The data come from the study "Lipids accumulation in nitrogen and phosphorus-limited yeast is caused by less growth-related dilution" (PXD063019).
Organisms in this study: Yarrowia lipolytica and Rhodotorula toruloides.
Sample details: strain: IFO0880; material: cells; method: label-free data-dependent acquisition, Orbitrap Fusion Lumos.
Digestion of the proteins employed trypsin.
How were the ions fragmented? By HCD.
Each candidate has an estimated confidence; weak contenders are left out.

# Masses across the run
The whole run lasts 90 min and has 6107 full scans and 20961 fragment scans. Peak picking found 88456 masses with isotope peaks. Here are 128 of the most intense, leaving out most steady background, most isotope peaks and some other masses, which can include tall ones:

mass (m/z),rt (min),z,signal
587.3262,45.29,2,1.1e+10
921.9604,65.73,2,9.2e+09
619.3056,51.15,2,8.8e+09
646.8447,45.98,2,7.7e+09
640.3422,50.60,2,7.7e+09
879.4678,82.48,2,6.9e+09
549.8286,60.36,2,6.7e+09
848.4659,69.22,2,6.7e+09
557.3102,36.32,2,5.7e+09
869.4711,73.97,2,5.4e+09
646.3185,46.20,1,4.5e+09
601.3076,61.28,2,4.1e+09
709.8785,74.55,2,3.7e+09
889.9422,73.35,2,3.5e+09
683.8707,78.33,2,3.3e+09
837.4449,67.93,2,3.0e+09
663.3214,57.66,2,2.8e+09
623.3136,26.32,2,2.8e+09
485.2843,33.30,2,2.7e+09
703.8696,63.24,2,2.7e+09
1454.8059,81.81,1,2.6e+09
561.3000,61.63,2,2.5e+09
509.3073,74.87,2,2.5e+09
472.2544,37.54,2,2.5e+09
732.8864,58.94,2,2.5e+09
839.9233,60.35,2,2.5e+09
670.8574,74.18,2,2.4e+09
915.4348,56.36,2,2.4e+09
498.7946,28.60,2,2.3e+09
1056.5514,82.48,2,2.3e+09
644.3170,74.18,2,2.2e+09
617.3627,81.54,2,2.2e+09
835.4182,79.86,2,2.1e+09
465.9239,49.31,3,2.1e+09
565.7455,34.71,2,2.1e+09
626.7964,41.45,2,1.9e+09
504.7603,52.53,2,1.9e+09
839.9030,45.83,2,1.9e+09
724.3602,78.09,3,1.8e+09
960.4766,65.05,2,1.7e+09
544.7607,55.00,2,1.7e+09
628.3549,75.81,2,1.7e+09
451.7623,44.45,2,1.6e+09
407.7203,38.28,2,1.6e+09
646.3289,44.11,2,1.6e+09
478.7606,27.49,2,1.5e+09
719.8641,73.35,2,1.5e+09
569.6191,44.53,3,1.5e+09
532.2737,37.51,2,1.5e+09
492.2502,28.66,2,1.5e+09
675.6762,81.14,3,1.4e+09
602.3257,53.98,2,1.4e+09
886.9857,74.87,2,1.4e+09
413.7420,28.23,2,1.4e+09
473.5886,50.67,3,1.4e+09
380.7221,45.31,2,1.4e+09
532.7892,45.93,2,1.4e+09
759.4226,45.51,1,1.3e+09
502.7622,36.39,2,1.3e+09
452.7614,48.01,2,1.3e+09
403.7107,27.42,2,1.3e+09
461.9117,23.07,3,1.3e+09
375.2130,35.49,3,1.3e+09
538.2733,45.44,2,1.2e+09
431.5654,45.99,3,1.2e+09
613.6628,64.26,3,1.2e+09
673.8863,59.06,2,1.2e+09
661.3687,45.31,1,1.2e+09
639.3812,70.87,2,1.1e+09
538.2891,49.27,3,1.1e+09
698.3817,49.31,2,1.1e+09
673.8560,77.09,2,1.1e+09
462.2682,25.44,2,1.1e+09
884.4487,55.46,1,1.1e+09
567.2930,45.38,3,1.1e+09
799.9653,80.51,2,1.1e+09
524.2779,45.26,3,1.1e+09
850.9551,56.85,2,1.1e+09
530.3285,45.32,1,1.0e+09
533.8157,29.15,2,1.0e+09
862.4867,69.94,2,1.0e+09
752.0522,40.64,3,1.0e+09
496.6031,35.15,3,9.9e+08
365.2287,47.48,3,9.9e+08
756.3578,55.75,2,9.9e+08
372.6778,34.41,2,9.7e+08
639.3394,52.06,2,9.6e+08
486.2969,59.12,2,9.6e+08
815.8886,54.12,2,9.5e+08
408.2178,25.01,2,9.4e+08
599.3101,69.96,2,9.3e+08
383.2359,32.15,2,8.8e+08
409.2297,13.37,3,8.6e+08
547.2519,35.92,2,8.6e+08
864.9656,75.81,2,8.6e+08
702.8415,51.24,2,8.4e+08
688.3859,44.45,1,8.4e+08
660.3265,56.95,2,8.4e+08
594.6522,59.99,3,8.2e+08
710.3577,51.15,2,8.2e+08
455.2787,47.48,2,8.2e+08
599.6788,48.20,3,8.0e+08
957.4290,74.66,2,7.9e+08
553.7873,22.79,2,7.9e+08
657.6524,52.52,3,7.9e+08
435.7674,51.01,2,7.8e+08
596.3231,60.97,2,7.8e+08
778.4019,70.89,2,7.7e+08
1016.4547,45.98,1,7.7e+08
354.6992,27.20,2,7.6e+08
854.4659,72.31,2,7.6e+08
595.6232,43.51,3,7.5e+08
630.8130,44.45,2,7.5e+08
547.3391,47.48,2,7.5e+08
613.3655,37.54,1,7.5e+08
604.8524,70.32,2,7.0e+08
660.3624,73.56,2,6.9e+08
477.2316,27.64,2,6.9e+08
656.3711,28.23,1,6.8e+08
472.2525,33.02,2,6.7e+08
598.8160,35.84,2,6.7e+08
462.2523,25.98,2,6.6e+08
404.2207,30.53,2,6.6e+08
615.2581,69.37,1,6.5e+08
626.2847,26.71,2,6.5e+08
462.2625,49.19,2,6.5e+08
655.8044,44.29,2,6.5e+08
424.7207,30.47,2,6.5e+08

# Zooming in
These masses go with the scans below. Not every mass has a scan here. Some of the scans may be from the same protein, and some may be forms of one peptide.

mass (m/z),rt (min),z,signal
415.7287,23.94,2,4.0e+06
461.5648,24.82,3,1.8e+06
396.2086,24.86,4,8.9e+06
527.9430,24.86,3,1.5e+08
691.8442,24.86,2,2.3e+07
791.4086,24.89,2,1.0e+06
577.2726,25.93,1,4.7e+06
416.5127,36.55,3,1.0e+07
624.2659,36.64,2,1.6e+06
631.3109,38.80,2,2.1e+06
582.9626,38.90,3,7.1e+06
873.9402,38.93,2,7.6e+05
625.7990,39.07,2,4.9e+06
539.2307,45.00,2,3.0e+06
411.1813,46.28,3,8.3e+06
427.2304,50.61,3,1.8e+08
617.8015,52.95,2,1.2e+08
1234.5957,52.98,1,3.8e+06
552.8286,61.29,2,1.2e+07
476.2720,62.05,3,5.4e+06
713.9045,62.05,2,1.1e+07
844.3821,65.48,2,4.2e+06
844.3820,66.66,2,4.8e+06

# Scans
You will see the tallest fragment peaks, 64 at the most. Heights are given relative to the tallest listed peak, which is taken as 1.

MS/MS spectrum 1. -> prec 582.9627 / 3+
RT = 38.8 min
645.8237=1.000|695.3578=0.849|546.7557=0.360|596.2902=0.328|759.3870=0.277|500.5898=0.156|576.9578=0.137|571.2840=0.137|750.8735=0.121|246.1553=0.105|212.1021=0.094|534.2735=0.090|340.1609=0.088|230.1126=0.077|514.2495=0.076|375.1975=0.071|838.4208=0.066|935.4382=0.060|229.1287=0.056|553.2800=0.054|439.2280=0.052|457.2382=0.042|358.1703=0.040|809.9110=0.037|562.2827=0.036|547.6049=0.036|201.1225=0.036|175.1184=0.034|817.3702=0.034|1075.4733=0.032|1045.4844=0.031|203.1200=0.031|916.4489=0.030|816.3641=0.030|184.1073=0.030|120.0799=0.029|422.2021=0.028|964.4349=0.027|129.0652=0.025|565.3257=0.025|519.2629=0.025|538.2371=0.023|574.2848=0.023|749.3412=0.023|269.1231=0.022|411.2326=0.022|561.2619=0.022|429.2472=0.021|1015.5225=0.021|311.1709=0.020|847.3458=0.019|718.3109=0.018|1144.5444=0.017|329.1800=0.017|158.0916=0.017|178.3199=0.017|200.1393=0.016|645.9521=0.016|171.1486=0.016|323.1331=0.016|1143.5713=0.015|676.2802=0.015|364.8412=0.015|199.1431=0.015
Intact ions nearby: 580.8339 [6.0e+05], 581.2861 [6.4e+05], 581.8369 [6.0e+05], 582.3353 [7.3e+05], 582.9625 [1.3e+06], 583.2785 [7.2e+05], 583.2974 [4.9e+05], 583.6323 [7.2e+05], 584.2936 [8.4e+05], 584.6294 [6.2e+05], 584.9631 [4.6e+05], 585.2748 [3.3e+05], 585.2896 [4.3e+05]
Marked peaks: {"b2+": 129.07, "y1-NH3+": 158.09, "VV-CO internal": 171.15, "y1+": 175.12, "VV internal": 199.14, "b3-H2O+": 212.10, "y2-NH3+": 229.13, "b3+": 230.11, "y2+": 246.16, "TQV-H2O internal": 311.17, "TQV internal": 329.18, "b4-H2O+": 340.16, "b4+": 358.17, "y3+": 375.20, "a5+": 429.25, "b5-H2O+": 439.23, "b5+": 457.24, "y9-NH3++": 538.24, "y9++": 546.76, "y5+": 561.26, "precursor-H2O+++": 576.96, "y10++": 596.29, "y11++": 645.82, "y12++": 695.36, "PYRDAD internal": 718.31, "y13-NH3++": 750.87, "y13++": 759.39, "y14++": 809.91, "y15++": 838.42, "y9-NH3+": 1075.47}
Candidates, best first:
- AGTQVVVPYRDADEAR | very high
Protein: RHTO0S07e03070g1_1 (FGENESH: predicted gene_7.72, A0A061B724)

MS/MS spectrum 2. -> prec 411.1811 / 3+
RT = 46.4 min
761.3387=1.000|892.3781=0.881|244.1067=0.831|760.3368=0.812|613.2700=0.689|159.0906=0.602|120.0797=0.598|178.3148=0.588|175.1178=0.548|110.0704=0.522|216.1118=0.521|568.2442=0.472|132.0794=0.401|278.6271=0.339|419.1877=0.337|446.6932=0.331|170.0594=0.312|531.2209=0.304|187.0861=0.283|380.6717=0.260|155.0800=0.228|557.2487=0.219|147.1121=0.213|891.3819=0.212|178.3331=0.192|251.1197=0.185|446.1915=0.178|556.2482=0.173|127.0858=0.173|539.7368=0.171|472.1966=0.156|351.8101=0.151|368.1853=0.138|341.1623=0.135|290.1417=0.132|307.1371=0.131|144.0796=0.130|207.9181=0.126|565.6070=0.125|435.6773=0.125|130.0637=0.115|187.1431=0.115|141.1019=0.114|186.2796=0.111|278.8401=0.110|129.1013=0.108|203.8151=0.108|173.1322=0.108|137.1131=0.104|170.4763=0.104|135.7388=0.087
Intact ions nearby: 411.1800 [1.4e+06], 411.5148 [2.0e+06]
Marked peaks: {"imm H": 110.07, "imm F": 120.08, "a2+": 127.09, "b2+": 155.08, "imm W": 159.09, "y1+": 175.12, "GW-CO internal": 216.11, "GW internal": 244.11, "y4++": 278.63, "y2+": 290.14, "y5++": 307.14, "b3+": 341.16, "y6++": 380.67, "y3+": 419.19, "y7++": 446.19, "b4+": 472.20, "y4+": 556.25, "y5+": 613.27, "y6+": 760.34, "y7+": 891.38}
Candidates, best first:
- PGWMFGHEDR | very high
Protein: RHTO0S07e03070g1_1 (FGENESH: predicted gene_7.72, A0A061B724)

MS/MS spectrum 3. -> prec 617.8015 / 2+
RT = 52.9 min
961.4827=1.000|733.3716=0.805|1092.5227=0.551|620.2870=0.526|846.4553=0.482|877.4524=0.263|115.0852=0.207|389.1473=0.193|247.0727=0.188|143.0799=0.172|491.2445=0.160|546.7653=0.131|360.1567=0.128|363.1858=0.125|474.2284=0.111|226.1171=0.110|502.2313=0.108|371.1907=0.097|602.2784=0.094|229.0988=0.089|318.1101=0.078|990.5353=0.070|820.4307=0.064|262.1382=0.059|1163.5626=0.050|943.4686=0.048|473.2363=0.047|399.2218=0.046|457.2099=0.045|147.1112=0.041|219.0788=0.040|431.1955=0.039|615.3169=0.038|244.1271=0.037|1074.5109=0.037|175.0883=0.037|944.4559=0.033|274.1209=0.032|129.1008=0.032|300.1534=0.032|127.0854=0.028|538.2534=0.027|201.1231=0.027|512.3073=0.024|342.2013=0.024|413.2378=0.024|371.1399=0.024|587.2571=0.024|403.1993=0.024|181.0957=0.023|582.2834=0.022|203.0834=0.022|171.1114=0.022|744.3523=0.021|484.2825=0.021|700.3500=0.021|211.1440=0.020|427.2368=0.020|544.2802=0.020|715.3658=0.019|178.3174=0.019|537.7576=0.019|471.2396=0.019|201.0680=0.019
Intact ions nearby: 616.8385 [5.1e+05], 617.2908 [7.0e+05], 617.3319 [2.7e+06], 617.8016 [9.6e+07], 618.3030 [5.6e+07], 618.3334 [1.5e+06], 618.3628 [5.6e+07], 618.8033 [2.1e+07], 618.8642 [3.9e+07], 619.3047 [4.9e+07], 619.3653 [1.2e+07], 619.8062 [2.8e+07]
Marked peaks: {"a2+": 115.09, "y1-H2O+": 129.10, "b2+": 143.08, "y1+": 147.11, "AM-CO internal": 175.09, "AM internal": 203.08, "MD-CO internal": 219.08, "y2-H2O+": 244.13, "MD internal": 247.07, "y2+": 262.14, "b3+": 274.12, "AMD internal": 318.11, "DLL internal": 342.20, "MDL internal": 360.16, "y3+": 363.19, "b4-H2O+": 371.14, "LEQ internal": 371.19, "b4+": 389.15, "AMDL internal": 431.20, "y4-H2O+": 473.24, "y4+": 491.24, "b5+": 502.23, "y9-H2O++": 537.76, "y9-NH3++": 538.25, "y9++": 546.77, "y10++": 582.28, "y5-H2O+": 602.28, "b6+": 615.32, "y5+": 620.29, "y6-H2O+": 715.37, "y6+": 733.37, "b7+": 744.35, "y7+": 846.46, "y8-H2O+": 943.47, "y8-NH3+": 944.46, "y8+": 961.48, "y9-H2O+": 1074.51, "y9+": 1092.52, "y10+": 1163.56}
Candidates, best first:
- AAMDLLEQTDK | very high
Protein: Large ribosomal subunit protein mL40 (FGENESH: predicted gene_5.458, A0A0K3CEQ8)

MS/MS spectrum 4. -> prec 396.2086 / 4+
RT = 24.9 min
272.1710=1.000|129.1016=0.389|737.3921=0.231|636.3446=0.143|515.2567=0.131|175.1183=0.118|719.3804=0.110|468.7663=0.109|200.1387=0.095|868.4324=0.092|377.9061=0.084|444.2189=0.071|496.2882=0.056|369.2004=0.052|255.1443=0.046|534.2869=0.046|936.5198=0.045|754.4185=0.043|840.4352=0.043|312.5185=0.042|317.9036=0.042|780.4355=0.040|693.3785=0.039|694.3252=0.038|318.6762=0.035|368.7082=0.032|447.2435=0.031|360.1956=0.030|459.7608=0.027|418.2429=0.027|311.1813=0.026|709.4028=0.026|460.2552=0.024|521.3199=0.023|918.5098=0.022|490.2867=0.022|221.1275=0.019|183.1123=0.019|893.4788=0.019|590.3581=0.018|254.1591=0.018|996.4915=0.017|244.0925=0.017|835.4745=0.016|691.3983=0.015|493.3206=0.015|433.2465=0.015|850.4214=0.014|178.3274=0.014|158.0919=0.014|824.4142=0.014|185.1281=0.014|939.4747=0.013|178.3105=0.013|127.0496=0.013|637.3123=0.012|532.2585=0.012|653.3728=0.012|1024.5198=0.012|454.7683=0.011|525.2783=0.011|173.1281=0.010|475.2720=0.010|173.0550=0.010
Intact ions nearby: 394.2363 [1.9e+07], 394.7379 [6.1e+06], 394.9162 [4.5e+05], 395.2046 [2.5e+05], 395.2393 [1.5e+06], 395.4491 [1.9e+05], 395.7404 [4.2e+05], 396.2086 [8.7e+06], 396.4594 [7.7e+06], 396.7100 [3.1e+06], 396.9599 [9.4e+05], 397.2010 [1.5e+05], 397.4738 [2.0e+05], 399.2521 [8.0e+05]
Marked peaks: {"y1-NH3+": 158.09, "GD internal": 173.06, "y1+": 175.12, "b2-NH3+": 183.11, "b2+": 200.14, "AGD internal": 244.09, "y2-H2O+": 254.16, "y2-NH3+": 255.14, "y2+": 272.17, "PGR internal": 311.18, "b8++": 418.24, "y4+": 444.22, "b9-H2O++": 459.76, "b9-NH3++": 460.26, "b9++": 468.77, "y5+": 515.26, "PGRPI internal": 521.32, "b10-H2O++": 525.28, "b10++": 534.29, "PGRPID internal": 636.34, "b8+": 835.47, "b9-H2O+": 918.51, "b9+": 936.52}
Candidates, best first:
- AKPGRPIDTMAGDPR | very high
Protein: Large ribosomal subunit protein mL40 (FGENESH: predicted gene_5.458, A0A0K3CEQ8)

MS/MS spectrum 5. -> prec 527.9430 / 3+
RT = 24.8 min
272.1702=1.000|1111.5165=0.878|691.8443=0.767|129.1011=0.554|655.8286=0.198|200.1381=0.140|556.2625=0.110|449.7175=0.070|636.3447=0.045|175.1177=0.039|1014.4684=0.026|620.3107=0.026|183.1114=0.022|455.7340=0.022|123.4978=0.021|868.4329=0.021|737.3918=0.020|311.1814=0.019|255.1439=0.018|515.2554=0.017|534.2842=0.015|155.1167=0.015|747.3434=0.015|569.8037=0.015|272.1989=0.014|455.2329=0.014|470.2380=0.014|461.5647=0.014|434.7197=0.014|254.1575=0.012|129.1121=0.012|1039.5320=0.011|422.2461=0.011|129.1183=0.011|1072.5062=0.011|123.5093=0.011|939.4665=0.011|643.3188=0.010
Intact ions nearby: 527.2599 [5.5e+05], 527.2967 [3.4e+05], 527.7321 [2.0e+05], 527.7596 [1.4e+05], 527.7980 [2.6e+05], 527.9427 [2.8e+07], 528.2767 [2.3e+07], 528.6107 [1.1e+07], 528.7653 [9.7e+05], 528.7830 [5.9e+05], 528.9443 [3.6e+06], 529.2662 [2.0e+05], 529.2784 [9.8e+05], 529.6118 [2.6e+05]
Same neutral mass as scan 4, at another charge and at about the same time. The peaks in common include scan 4's b2+, b10++, y1+, y2+ and y5+.
Marked peaks: {"imm R": 129.11, "y1+": 175.12, "b2-NH3+": 183.11, "b2+": 200.14, "y2-NH3+": 255.14, "y2+": 272.17, "PGR internal": 311.18, "y13+++": 461.56, "y5+": 515.26, "b10++": 534.28, "b11++": 569.80, "PGRPID internal": 636.34, "y12++": 643.32, "b13++": 655.83, "y13++": 691.84, "y7+": 747.34, "y10+": 1072.51}
Candidates, best first:
- AKPGRPIDTMAGDPR | very high
Protein: Large ribosomal subunit protein mL40 (FGENESH: predicted gene_5.458, A0A0K3CEQ8)

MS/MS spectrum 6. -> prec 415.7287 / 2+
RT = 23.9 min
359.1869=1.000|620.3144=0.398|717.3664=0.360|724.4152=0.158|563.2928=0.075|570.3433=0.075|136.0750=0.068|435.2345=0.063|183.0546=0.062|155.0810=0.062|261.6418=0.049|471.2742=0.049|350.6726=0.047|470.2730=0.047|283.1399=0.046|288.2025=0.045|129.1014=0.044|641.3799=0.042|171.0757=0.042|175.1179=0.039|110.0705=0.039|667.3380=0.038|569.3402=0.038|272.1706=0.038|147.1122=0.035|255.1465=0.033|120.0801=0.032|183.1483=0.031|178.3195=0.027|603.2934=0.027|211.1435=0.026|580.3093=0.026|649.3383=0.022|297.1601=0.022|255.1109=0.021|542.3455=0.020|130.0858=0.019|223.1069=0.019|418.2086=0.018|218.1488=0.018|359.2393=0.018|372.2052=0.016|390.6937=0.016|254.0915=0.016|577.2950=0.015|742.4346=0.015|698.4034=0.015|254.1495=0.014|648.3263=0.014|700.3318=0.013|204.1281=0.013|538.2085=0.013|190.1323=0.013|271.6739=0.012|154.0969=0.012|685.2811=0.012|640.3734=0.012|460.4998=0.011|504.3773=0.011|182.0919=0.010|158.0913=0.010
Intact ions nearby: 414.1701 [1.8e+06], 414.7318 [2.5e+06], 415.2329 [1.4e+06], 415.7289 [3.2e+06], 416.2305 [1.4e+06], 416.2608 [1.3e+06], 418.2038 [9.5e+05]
Marked peaks: {"imm Y": 136.08, "PG internal": 155.08, "y1-NH3+": 158.09, "y1+": 175.12, "a2+": 183.15, "b2+": 211.14, "y2-NH3+": 255.15, "y2+": 272.17, "PGQ internal": 283.14, "y6-NH3++": 350.67, "y6++": 359.19, "y3-NH3+": 418.21, "y3+": 435.23, "y4+": 563.29, "y5-NH3+": 603.29, "y5+": 620.31, "y6+": 717.37}
Candidates, best first:
- IPGQYPR | very high
Protein: JmjC domain-containing histone demethylation protein 1 (RHTO0S_06e00386g, A0A061AUH2)

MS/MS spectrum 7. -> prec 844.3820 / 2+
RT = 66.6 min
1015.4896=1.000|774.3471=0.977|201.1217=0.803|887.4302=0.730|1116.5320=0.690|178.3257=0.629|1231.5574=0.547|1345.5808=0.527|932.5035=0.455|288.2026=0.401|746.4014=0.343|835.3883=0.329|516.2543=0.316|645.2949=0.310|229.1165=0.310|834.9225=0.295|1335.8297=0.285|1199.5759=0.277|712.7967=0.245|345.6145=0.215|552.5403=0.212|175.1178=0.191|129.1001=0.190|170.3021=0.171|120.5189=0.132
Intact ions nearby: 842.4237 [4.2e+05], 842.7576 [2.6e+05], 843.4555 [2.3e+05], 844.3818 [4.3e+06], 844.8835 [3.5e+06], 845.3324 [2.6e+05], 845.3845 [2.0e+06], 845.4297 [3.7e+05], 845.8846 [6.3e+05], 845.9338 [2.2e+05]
Marked peaks: {"y1+": 175.12, "a2+": 201.12, "b2+": 229.12, "y2+": 288.20, "y3+": 516.25, "y4+": 645.29, "y5+": 774.35, "precursor-H2O++": 835.39, "y6+": 887.43, "y7+": 1015.49, "y8+": 1116.53, "y9+": 1231.56, "y10+": 1345.58}
Candidates, best first:
- DLNNDTQIEEC[+125.0477]LR | very high
Protein: RHTO0S07e03070g1_1 (FGENESH: predicted gene_7.72, A0A061B724)

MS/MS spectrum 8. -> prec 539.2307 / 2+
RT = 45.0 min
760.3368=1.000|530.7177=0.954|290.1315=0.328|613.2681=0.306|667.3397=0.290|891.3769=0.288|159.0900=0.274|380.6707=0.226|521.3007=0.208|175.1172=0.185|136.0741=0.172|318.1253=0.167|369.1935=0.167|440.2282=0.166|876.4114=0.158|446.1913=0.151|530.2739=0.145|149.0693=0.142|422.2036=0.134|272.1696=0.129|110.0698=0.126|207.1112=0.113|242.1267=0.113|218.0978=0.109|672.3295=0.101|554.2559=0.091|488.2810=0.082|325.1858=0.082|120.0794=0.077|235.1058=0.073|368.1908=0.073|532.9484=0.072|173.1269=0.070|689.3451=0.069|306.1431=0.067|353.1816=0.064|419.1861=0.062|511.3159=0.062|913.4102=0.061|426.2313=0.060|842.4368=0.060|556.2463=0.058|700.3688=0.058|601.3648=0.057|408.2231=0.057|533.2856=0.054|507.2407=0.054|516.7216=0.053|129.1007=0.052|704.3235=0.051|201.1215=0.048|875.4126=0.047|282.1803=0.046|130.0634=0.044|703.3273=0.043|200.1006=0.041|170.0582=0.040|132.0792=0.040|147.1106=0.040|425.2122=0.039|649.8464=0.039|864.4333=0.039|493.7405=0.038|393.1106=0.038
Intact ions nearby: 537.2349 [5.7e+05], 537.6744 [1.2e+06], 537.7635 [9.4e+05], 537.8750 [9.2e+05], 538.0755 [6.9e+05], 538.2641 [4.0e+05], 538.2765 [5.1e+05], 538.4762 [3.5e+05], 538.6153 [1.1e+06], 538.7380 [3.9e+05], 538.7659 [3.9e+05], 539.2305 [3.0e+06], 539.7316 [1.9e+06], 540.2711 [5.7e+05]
Relative to scan 2, the neutral mass is about 154.07 Da lighter. The peaks in common include scan 2's y1+, y3+, y4+, y5+, y6+, y6++, y7+ and y7++. Moved by the same mass: scan 2's b4+ to 318.13 (b2+ here).
Marked peaks: {"imm H": 110.07, "imm F": 120.08, "imm W": 159.09, "y1+": 175.12, "a2+": 290.13, "b2+": 318.13, "y6++": 380.67, "y3+": 419.19, "y7++": 446.19, "precursor-NH3++": 530.72, "y4+": 556.25, "y5+": 613.27, "y6+": 760.34, "y7+": 891.38}
Candidates, best first:
- WMFGHEDR | very high
Protein: RHTO0S07e03070g1_1 (FGENESH: predicted gene_7.72, A0A061B724)

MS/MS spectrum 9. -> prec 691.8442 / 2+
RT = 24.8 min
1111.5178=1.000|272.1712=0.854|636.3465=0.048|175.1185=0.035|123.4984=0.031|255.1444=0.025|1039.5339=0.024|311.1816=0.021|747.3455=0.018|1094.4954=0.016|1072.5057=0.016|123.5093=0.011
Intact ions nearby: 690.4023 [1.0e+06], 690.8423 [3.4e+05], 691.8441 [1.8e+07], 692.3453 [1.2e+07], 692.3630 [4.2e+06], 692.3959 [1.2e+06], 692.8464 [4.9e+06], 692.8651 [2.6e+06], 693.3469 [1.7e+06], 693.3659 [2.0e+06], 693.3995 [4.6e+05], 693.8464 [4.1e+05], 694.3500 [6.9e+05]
Against scan 4, this peptide measures about 199.13 Da lighter. The peaks in common include that scan's y1+ and y2+. Shifted by that mass: scan 4's b8+ to 636.35 (b6+ here).
Marked peaks: {"y1+": 175.12, "y2-NH3+": 255.14, "y2+": 272.17, "b3+": 311.18, "b6+": 636.35, "y7+": 747.35, "y10+": 1072.51, "b11-NH3+": 1094.50, "b11+": 1111.52}
Candidates, best first:
- PGRPIDTMAGDPR | high
Protein: Large ribosomal subunit protein mL40 (FGENESH: predicted gene_5.458, A0A0K3CEQ8)

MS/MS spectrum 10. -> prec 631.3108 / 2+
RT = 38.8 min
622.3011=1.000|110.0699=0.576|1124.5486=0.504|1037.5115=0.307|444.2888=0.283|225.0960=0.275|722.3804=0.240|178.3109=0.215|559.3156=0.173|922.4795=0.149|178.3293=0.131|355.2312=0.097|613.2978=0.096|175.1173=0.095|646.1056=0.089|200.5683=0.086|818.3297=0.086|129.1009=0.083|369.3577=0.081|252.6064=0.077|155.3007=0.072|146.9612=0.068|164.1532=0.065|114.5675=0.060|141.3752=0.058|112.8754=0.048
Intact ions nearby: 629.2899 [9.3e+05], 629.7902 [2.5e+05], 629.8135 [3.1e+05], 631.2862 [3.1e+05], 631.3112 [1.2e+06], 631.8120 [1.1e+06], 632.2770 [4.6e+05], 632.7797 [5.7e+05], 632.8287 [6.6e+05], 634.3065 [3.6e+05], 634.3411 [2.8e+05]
Marked peaks: {"imm H": 110.07, "y1+": 175.12, "b2+": 225.10, "y4+": 444.29, "y5+": 559.32, "precursor-H2O++": 622.30, "y6+": 722.38, "b7+": 818.33, "y9+": 1037.51, "y10+": 1124.55}
Candidates, best first:
- HSDTVYN[+0.9840]LVGR | very high
Protein: RHTO0S07e03070g1_1 (FGENESH: predicted gene_7.72, A0A061B724)

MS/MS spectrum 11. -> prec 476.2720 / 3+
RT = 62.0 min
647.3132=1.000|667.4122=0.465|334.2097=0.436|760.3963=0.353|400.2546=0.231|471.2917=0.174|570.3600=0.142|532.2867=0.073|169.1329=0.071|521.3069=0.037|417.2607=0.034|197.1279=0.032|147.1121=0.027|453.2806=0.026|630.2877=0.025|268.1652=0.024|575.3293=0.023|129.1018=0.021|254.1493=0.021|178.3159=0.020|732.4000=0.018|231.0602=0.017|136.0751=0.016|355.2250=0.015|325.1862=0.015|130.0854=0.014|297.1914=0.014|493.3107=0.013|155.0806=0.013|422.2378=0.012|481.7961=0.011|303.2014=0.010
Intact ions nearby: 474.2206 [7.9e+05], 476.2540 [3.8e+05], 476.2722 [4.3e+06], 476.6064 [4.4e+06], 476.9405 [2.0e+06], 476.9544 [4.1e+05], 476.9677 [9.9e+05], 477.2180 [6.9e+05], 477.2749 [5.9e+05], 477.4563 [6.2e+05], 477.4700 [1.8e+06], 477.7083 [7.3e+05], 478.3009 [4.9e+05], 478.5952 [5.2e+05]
Marked peaks: {"y1-H2O+": 129.10, "y1-NH3+": 130.09, "y1+": 147.11, "PG internal": 155.08, "PV-CO internal": 169.13, "PV internal": 197.13, "DD internal": 231.06, "PGV internal": 254.15, "PVA internal": 268.17, "y3+": 303.20, "VAPG internal": 325.19, "y7++": 334.21, "y4+": 400.25, "b3+": 417.26, "PVAPG internal": 422.24, "y5+": 471.29, "PVAPGV internal": 521.31, "b4+": 532.29, "y6+": 570.36, "b5-NH3+": 630.29, "b5+": 647.31, "y7+": 667.41, "a6+": 732.40, "b6+": 760.40}
Candidates, best first:
- RFIDDLPVAPGVK | very high
Protein: RHTO0S07e03070g1_1 (FGENESH: predicted gene_7.72, A0A061B724)

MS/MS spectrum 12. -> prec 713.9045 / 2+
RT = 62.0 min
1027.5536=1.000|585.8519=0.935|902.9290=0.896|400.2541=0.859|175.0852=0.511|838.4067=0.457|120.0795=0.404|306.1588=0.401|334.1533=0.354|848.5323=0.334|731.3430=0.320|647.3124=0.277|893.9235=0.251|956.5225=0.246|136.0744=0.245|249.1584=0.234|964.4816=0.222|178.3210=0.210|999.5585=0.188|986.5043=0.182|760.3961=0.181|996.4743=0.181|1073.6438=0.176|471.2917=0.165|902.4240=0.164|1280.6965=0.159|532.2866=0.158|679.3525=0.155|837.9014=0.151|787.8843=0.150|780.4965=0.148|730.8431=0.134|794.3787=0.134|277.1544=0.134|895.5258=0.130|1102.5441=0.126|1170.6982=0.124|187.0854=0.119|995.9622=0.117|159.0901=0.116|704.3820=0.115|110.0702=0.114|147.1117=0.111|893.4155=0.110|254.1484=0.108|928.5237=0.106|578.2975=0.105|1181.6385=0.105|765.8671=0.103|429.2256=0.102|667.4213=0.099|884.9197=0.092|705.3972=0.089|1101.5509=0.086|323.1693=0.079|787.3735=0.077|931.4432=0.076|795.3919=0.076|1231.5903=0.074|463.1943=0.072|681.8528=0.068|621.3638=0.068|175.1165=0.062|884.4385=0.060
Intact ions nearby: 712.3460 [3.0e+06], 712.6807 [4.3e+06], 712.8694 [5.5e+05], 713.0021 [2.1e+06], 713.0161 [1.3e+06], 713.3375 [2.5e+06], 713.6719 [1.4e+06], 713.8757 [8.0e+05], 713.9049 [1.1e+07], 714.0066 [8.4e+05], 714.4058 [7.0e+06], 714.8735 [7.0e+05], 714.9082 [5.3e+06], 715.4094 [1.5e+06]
The same neutral mass as scan 11, in a different charge state and at about the same time. The peaks in common include that scan's b4+, b5+, b6+, y1+, y4+ and y5+.
Marked peaks: {"imm F": 120.08, "y1+": 147.11, "PGV internal": 254.15, "y4+": 400.25, "b7++": 429.23, "y5+": 471.29, "b4+": 532.29, "b5+": 647.31, "precursor-NH3++": 705.40, "b6+": 760.40, "y8+": 780.50, "y9+": 895.53, "a8+": 928.52, "b8+": 956.52, "a9+": 999.56, "b9+": 1027.55, "b11+": 1181.64, "b12+": 1280.70}
Candidates, best first:
- RFIDDLPVAPGVK | very high
Protein: RHTO0S07e03070g1_1 (FGENESH: predicted gene_7.72, A0A061B724)

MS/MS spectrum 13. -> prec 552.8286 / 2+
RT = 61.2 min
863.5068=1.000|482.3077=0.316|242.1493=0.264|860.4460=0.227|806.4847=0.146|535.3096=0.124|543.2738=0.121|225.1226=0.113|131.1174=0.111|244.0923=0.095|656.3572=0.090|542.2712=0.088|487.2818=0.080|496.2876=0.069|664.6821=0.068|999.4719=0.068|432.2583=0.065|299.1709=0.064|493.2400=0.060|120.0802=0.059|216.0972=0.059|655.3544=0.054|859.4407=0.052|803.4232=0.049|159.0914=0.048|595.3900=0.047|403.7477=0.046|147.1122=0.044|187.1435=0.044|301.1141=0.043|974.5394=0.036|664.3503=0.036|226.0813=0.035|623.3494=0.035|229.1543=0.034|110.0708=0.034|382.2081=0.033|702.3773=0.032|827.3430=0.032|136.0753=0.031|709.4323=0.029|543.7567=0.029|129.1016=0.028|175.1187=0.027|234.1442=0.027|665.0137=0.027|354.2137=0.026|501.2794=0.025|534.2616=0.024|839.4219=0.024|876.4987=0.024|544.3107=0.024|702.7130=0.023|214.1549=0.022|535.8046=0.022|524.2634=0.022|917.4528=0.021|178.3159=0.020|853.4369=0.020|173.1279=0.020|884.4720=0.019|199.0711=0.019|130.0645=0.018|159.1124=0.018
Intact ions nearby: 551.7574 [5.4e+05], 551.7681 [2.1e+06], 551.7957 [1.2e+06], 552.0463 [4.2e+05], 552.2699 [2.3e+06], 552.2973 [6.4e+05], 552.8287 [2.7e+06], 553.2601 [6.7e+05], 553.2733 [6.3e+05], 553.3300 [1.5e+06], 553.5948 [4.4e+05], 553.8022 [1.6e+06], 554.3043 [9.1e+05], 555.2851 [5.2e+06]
Marked peaks: {"a2+": 214.15, "b2-NH3+": 225.12, "y2+": 229.15, "b2+": 242.15, "b3+": 299.17, "GPNL internal": 382.21, "y7++": 403.75, "y8++": 432.26, "y4+": 482.31, "b9++": 487.28, "b5-NH3+": 493.24, "y9++": 496.29, "precursor-NH3++": 544.31, "y5+": 595.39, "b6+": 623.35, "y6+": 709.43, "y7+": 806.48, "y8+": 863.51, "b8+": 876.50, "y9-NH3+": 974.54}
Candidates, best first:
- LQGPNLPRPL | very high
Protein: RHTO0S07e03070g1_1 (FGENESH: predicted gene_7.72, A0A061B724)

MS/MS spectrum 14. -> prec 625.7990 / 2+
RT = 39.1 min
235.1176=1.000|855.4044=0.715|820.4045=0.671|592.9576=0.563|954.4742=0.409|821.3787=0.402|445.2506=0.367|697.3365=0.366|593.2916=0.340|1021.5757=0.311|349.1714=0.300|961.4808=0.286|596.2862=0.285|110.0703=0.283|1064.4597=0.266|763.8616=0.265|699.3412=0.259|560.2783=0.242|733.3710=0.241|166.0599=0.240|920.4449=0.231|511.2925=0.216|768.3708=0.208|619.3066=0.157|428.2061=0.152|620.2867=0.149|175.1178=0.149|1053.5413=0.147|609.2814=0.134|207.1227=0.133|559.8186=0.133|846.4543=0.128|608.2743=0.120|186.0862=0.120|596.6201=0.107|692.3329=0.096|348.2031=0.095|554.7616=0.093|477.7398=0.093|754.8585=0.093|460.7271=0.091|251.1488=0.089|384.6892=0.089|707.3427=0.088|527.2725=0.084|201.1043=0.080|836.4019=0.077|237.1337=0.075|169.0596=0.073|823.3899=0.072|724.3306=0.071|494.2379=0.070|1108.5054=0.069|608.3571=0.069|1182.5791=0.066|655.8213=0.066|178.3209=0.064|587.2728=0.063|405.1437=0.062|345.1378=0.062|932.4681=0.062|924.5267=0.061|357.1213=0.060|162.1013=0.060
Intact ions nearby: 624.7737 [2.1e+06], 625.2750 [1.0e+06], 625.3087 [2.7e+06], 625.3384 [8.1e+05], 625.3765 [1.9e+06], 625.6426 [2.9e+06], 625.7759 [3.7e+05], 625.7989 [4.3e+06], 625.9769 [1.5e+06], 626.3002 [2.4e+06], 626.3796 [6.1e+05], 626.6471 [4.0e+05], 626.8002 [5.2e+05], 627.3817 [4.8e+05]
Relative to scan 3, the neutral mass is about 15.99 Da heavier. Recurring here: scan 3's y5+, y6+, y7+ and y8+. Moved by the same mass, divided by the ion's charge: that scan's b4+ to 405.14, y9++ to 554.76.
Marked peaks: {"b4+": 405.14, "y9++": 554.76, "y5+": 620.29, "y6+": 733.37, "y7+": 846.45, "y8+": 961.48}
Candidates, best first:
- AAM[+15.9949]DLLEQTDK | high
Protein: Large ribosomal subunit protein mL40 (FGENESH: predicted gene_5.458, A0A0K3CEQ8)

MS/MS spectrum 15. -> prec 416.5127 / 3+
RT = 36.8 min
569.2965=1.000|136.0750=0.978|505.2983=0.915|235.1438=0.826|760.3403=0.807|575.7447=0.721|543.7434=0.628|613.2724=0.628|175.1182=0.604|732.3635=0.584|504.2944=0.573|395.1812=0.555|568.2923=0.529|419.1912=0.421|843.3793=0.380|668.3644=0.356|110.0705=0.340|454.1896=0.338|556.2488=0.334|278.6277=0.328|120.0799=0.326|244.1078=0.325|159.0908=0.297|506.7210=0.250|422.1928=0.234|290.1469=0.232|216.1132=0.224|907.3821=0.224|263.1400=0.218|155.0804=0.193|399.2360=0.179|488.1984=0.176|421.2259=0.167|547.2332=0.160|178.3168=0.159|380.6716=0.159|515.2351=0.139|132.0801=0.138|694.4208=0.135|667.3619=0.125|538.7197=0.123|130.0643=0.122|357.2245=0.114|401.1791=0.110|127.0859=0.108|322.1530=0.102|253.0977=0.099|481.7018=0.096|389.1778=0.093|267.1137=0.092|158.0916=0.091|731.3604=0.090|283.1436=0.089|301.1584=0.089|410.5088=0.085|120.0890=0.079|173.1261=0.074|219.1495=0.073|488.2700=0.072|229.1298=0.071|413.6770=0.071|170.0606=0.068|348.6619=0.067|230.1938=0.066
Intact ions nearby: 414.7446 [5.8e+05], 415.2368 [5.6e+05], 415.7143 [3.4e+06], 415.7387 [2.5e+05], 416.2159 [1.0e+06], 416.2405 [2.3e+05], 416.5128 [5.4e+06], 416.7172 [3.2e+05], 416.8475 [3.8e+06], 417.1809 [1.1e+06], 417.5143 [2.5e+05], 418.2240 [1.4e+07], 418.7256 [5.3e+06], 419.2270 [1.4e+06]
Compared with scan 2, the neutral mass is about 15.99 Da heavier. Recurring here: that scan's y1+, y2+, y3+, y4+, y4++, y5+, y6+ and y6++. Shifted by that mass, divided by the ion's charge: scan 2's b4+ to 488.20, y7+ to 907.38, y7++ to 454.19.
Marked peaks: {"imm H": 110.07, "imm F": 120.08, "a2+": 127.09, "b2+": 155.08, "y1-NH3+": 158.09, "imm W": 159.09, "y1+": 175.12, "y4++": 278.63, "y2+": 290.15, "y6++": 380.67, "precursor-CH4SO+++": 395.18, "y3-H2O+": 401.18, "precursor-H2O+++": 410.51, "y3+": 419.19, "y7-CH4SO++": 422.19, "y7++": 454.19, "b4+": 488.20, "y8-CH4SO++": 515.24, "y8-NH3++": 538.72, "y9-CH4SO++": 543.74, "y8++": 547.23, "y4+": 556.25, "y9++": 575.74, "y5+": 613.27, "y6+": 760.34, "y7-CH4SO+": 843.38, "y7+": 907.38}
Candidates, best first:
- PGWM[+15.9949]FGHEDR | very high
Protein: RHTO0S07e03070g1_1 (FGENESH: predicted gene_7.72, A0A061B724)

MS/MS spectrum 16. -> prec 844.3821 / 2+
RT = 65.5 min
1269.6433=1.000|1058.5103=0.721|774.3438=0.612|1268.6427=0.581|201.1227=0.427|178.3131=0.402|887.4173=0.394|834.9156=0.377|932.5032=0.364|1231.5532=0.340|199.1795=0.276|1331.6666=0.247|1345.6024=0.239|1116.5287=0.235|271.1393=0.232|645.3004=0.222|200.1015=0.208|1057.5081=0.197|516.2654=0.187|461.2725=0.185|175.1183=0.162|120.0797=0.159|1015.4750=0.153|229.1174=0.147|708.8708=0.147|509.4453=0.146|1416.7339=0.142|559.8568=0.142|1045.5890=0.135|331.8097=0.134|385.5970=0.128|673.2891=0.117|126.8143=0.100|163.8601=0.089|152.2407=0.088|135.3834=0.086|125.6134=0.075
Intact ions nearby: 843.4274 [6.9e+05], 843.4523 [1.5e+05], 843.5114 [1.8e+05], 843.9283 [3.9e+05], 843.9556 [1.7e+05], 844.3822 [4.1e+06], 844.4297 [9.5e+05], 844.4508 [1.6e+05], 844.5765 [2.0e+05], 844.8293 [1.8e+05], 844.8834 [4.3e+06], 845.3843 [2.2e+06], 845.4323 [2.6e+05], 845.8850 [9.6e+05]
Same precursor as scan 7. The peaks in common include that scan's y3+, y4+, y5+, y6+, y7+, y8+, y9+ and y10+.
Marked peaks: {"y1+": 175.12, "a2+": 201.12, "b2+": 229.12, "y3+": 516.27, "y4+": 645.30, "y5+": 774.34, "y6+": 887.42, "y7+": 1015.48, "y8+": 1116.53, "y9+": 1231.55, "y10+": 1345.60}
Candidates, best first:
- DLNNDTQIEEC[+125.0477]LR | very high
Protein: RHTO0S07e03070g1_1 (FGENESH: predicted gene_7.72, A0A061B724)

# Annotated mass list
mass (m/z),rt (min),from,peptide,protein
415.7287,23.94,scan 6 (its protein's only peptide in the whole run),IPGQYPR,JmjC domain-containing histone demethylation protein 1 (A0A061AUH2) (rests on one peptide)
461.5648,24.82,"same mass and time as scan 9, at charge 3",PGRPIDTMAGDPR,Large ribosomal subunit protein mL40 (A0A0K3CEQ8)
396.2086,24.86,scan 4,AKPGRPIDTMAGDPR,Large ribosomal subunit protein mL40 (A0A0K3CEQ8)
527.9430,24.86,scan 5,AKPGRPIDTMAGDPR,Large ribosomal subunit protein mL40 (A0A0K3CEQ8)
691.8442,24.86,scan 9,PGRPIDTMAGDPR,Large ribosomal subunit protein mL40 (A0A0K3CEQ8)
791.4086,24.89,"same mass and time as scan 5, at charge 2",AKPGRPIDTMAGDPR,Large ribosomal subunit protein mL40 (A0A0K3CEQ8)
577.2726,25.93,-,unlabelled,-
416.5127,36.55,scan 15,PGWM[+15.9949]FGHEDR,RHTO0S07e03070g1_1 (A0A061B724)
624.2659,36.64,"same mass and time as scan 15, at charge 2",PGWM[+15.9949]FGHEDR,RHTO0S07e03070g1_1 (A0A061B724)
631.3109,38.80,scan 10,HSDTVYN[+0.9840]LVGR,RHTO0S07e03070g1_1 (A0A061B724)
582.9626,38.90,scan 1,AGTQVVVPYRDADEAR,RHTO0S07e03070g1_1 (A0A061B724)
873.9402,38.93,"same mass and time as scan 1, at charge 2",AGTQVVVPYRDADEAR,RHTO0S07e03070g1_1 (A0A061B724)
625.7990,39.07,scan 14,AAM[+15.9949]DLLEQTDK,Large ribosomal subunit protein mL40 (A0A0K3CEQ8)
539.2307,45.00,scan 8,WMFGHEDR,RHTO0S07e03070g1_1 (A0A061B724)
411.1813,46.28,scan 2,PGWMFGHEDR,RHTO0S07e03070g1_1 (A0A061B724)
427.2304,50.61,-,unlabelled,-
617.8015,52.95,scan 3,AAMDLLEQTDK,Large ribosomal subunit protein mL40 (A0A0K3CEQ8)
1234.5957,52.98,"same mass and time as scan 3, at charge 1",AAMDLLEQTDK,Large ribosomal subunit protein mL40 (A0A0K3CEQ8)
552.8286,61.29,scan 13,LQGPNLPRPL,RHTO0S07e03070g1_1 (A0A061B724)
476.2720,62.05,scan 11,RFIDDLPVAPGVK,RHTO0S07e03070g1_1 (A0A061B724)
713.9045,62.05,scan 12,RFIDDLPVAPGVK,RHTO0S07e03070g1_1 (A0A061B724)
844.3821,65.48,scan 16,DLNNDTQIEEC[+125.0477]LR,RHTO0S07e03070g1_1 (A0A061B724)
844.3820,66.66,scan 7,DLNNDTQIEEC[+125.0477]LR,RHTO0S07e03070g1_1 (A0A061B724)

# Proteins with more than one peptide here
- Scans 1, 2, 7, 8, 10, 11, 12, 13, 15 and 16: 7 peptides of RHTO0S07e03070g1_1 (FGENESH: predicted gene_7.72, A0A061B724). These scans cover residues 77-92, 109-132, 204-213, 285-294 and 318-330 of its 379 residues.
- Scans 3, 4, 5, 9 and 14: 3 peptides of Large ribosomal subunit protein mL40 (FGENESH: predicted gene_5.458, A0A0K3CEQ8). These scans cover residues 37-51 and 114-124 of its 191 residues.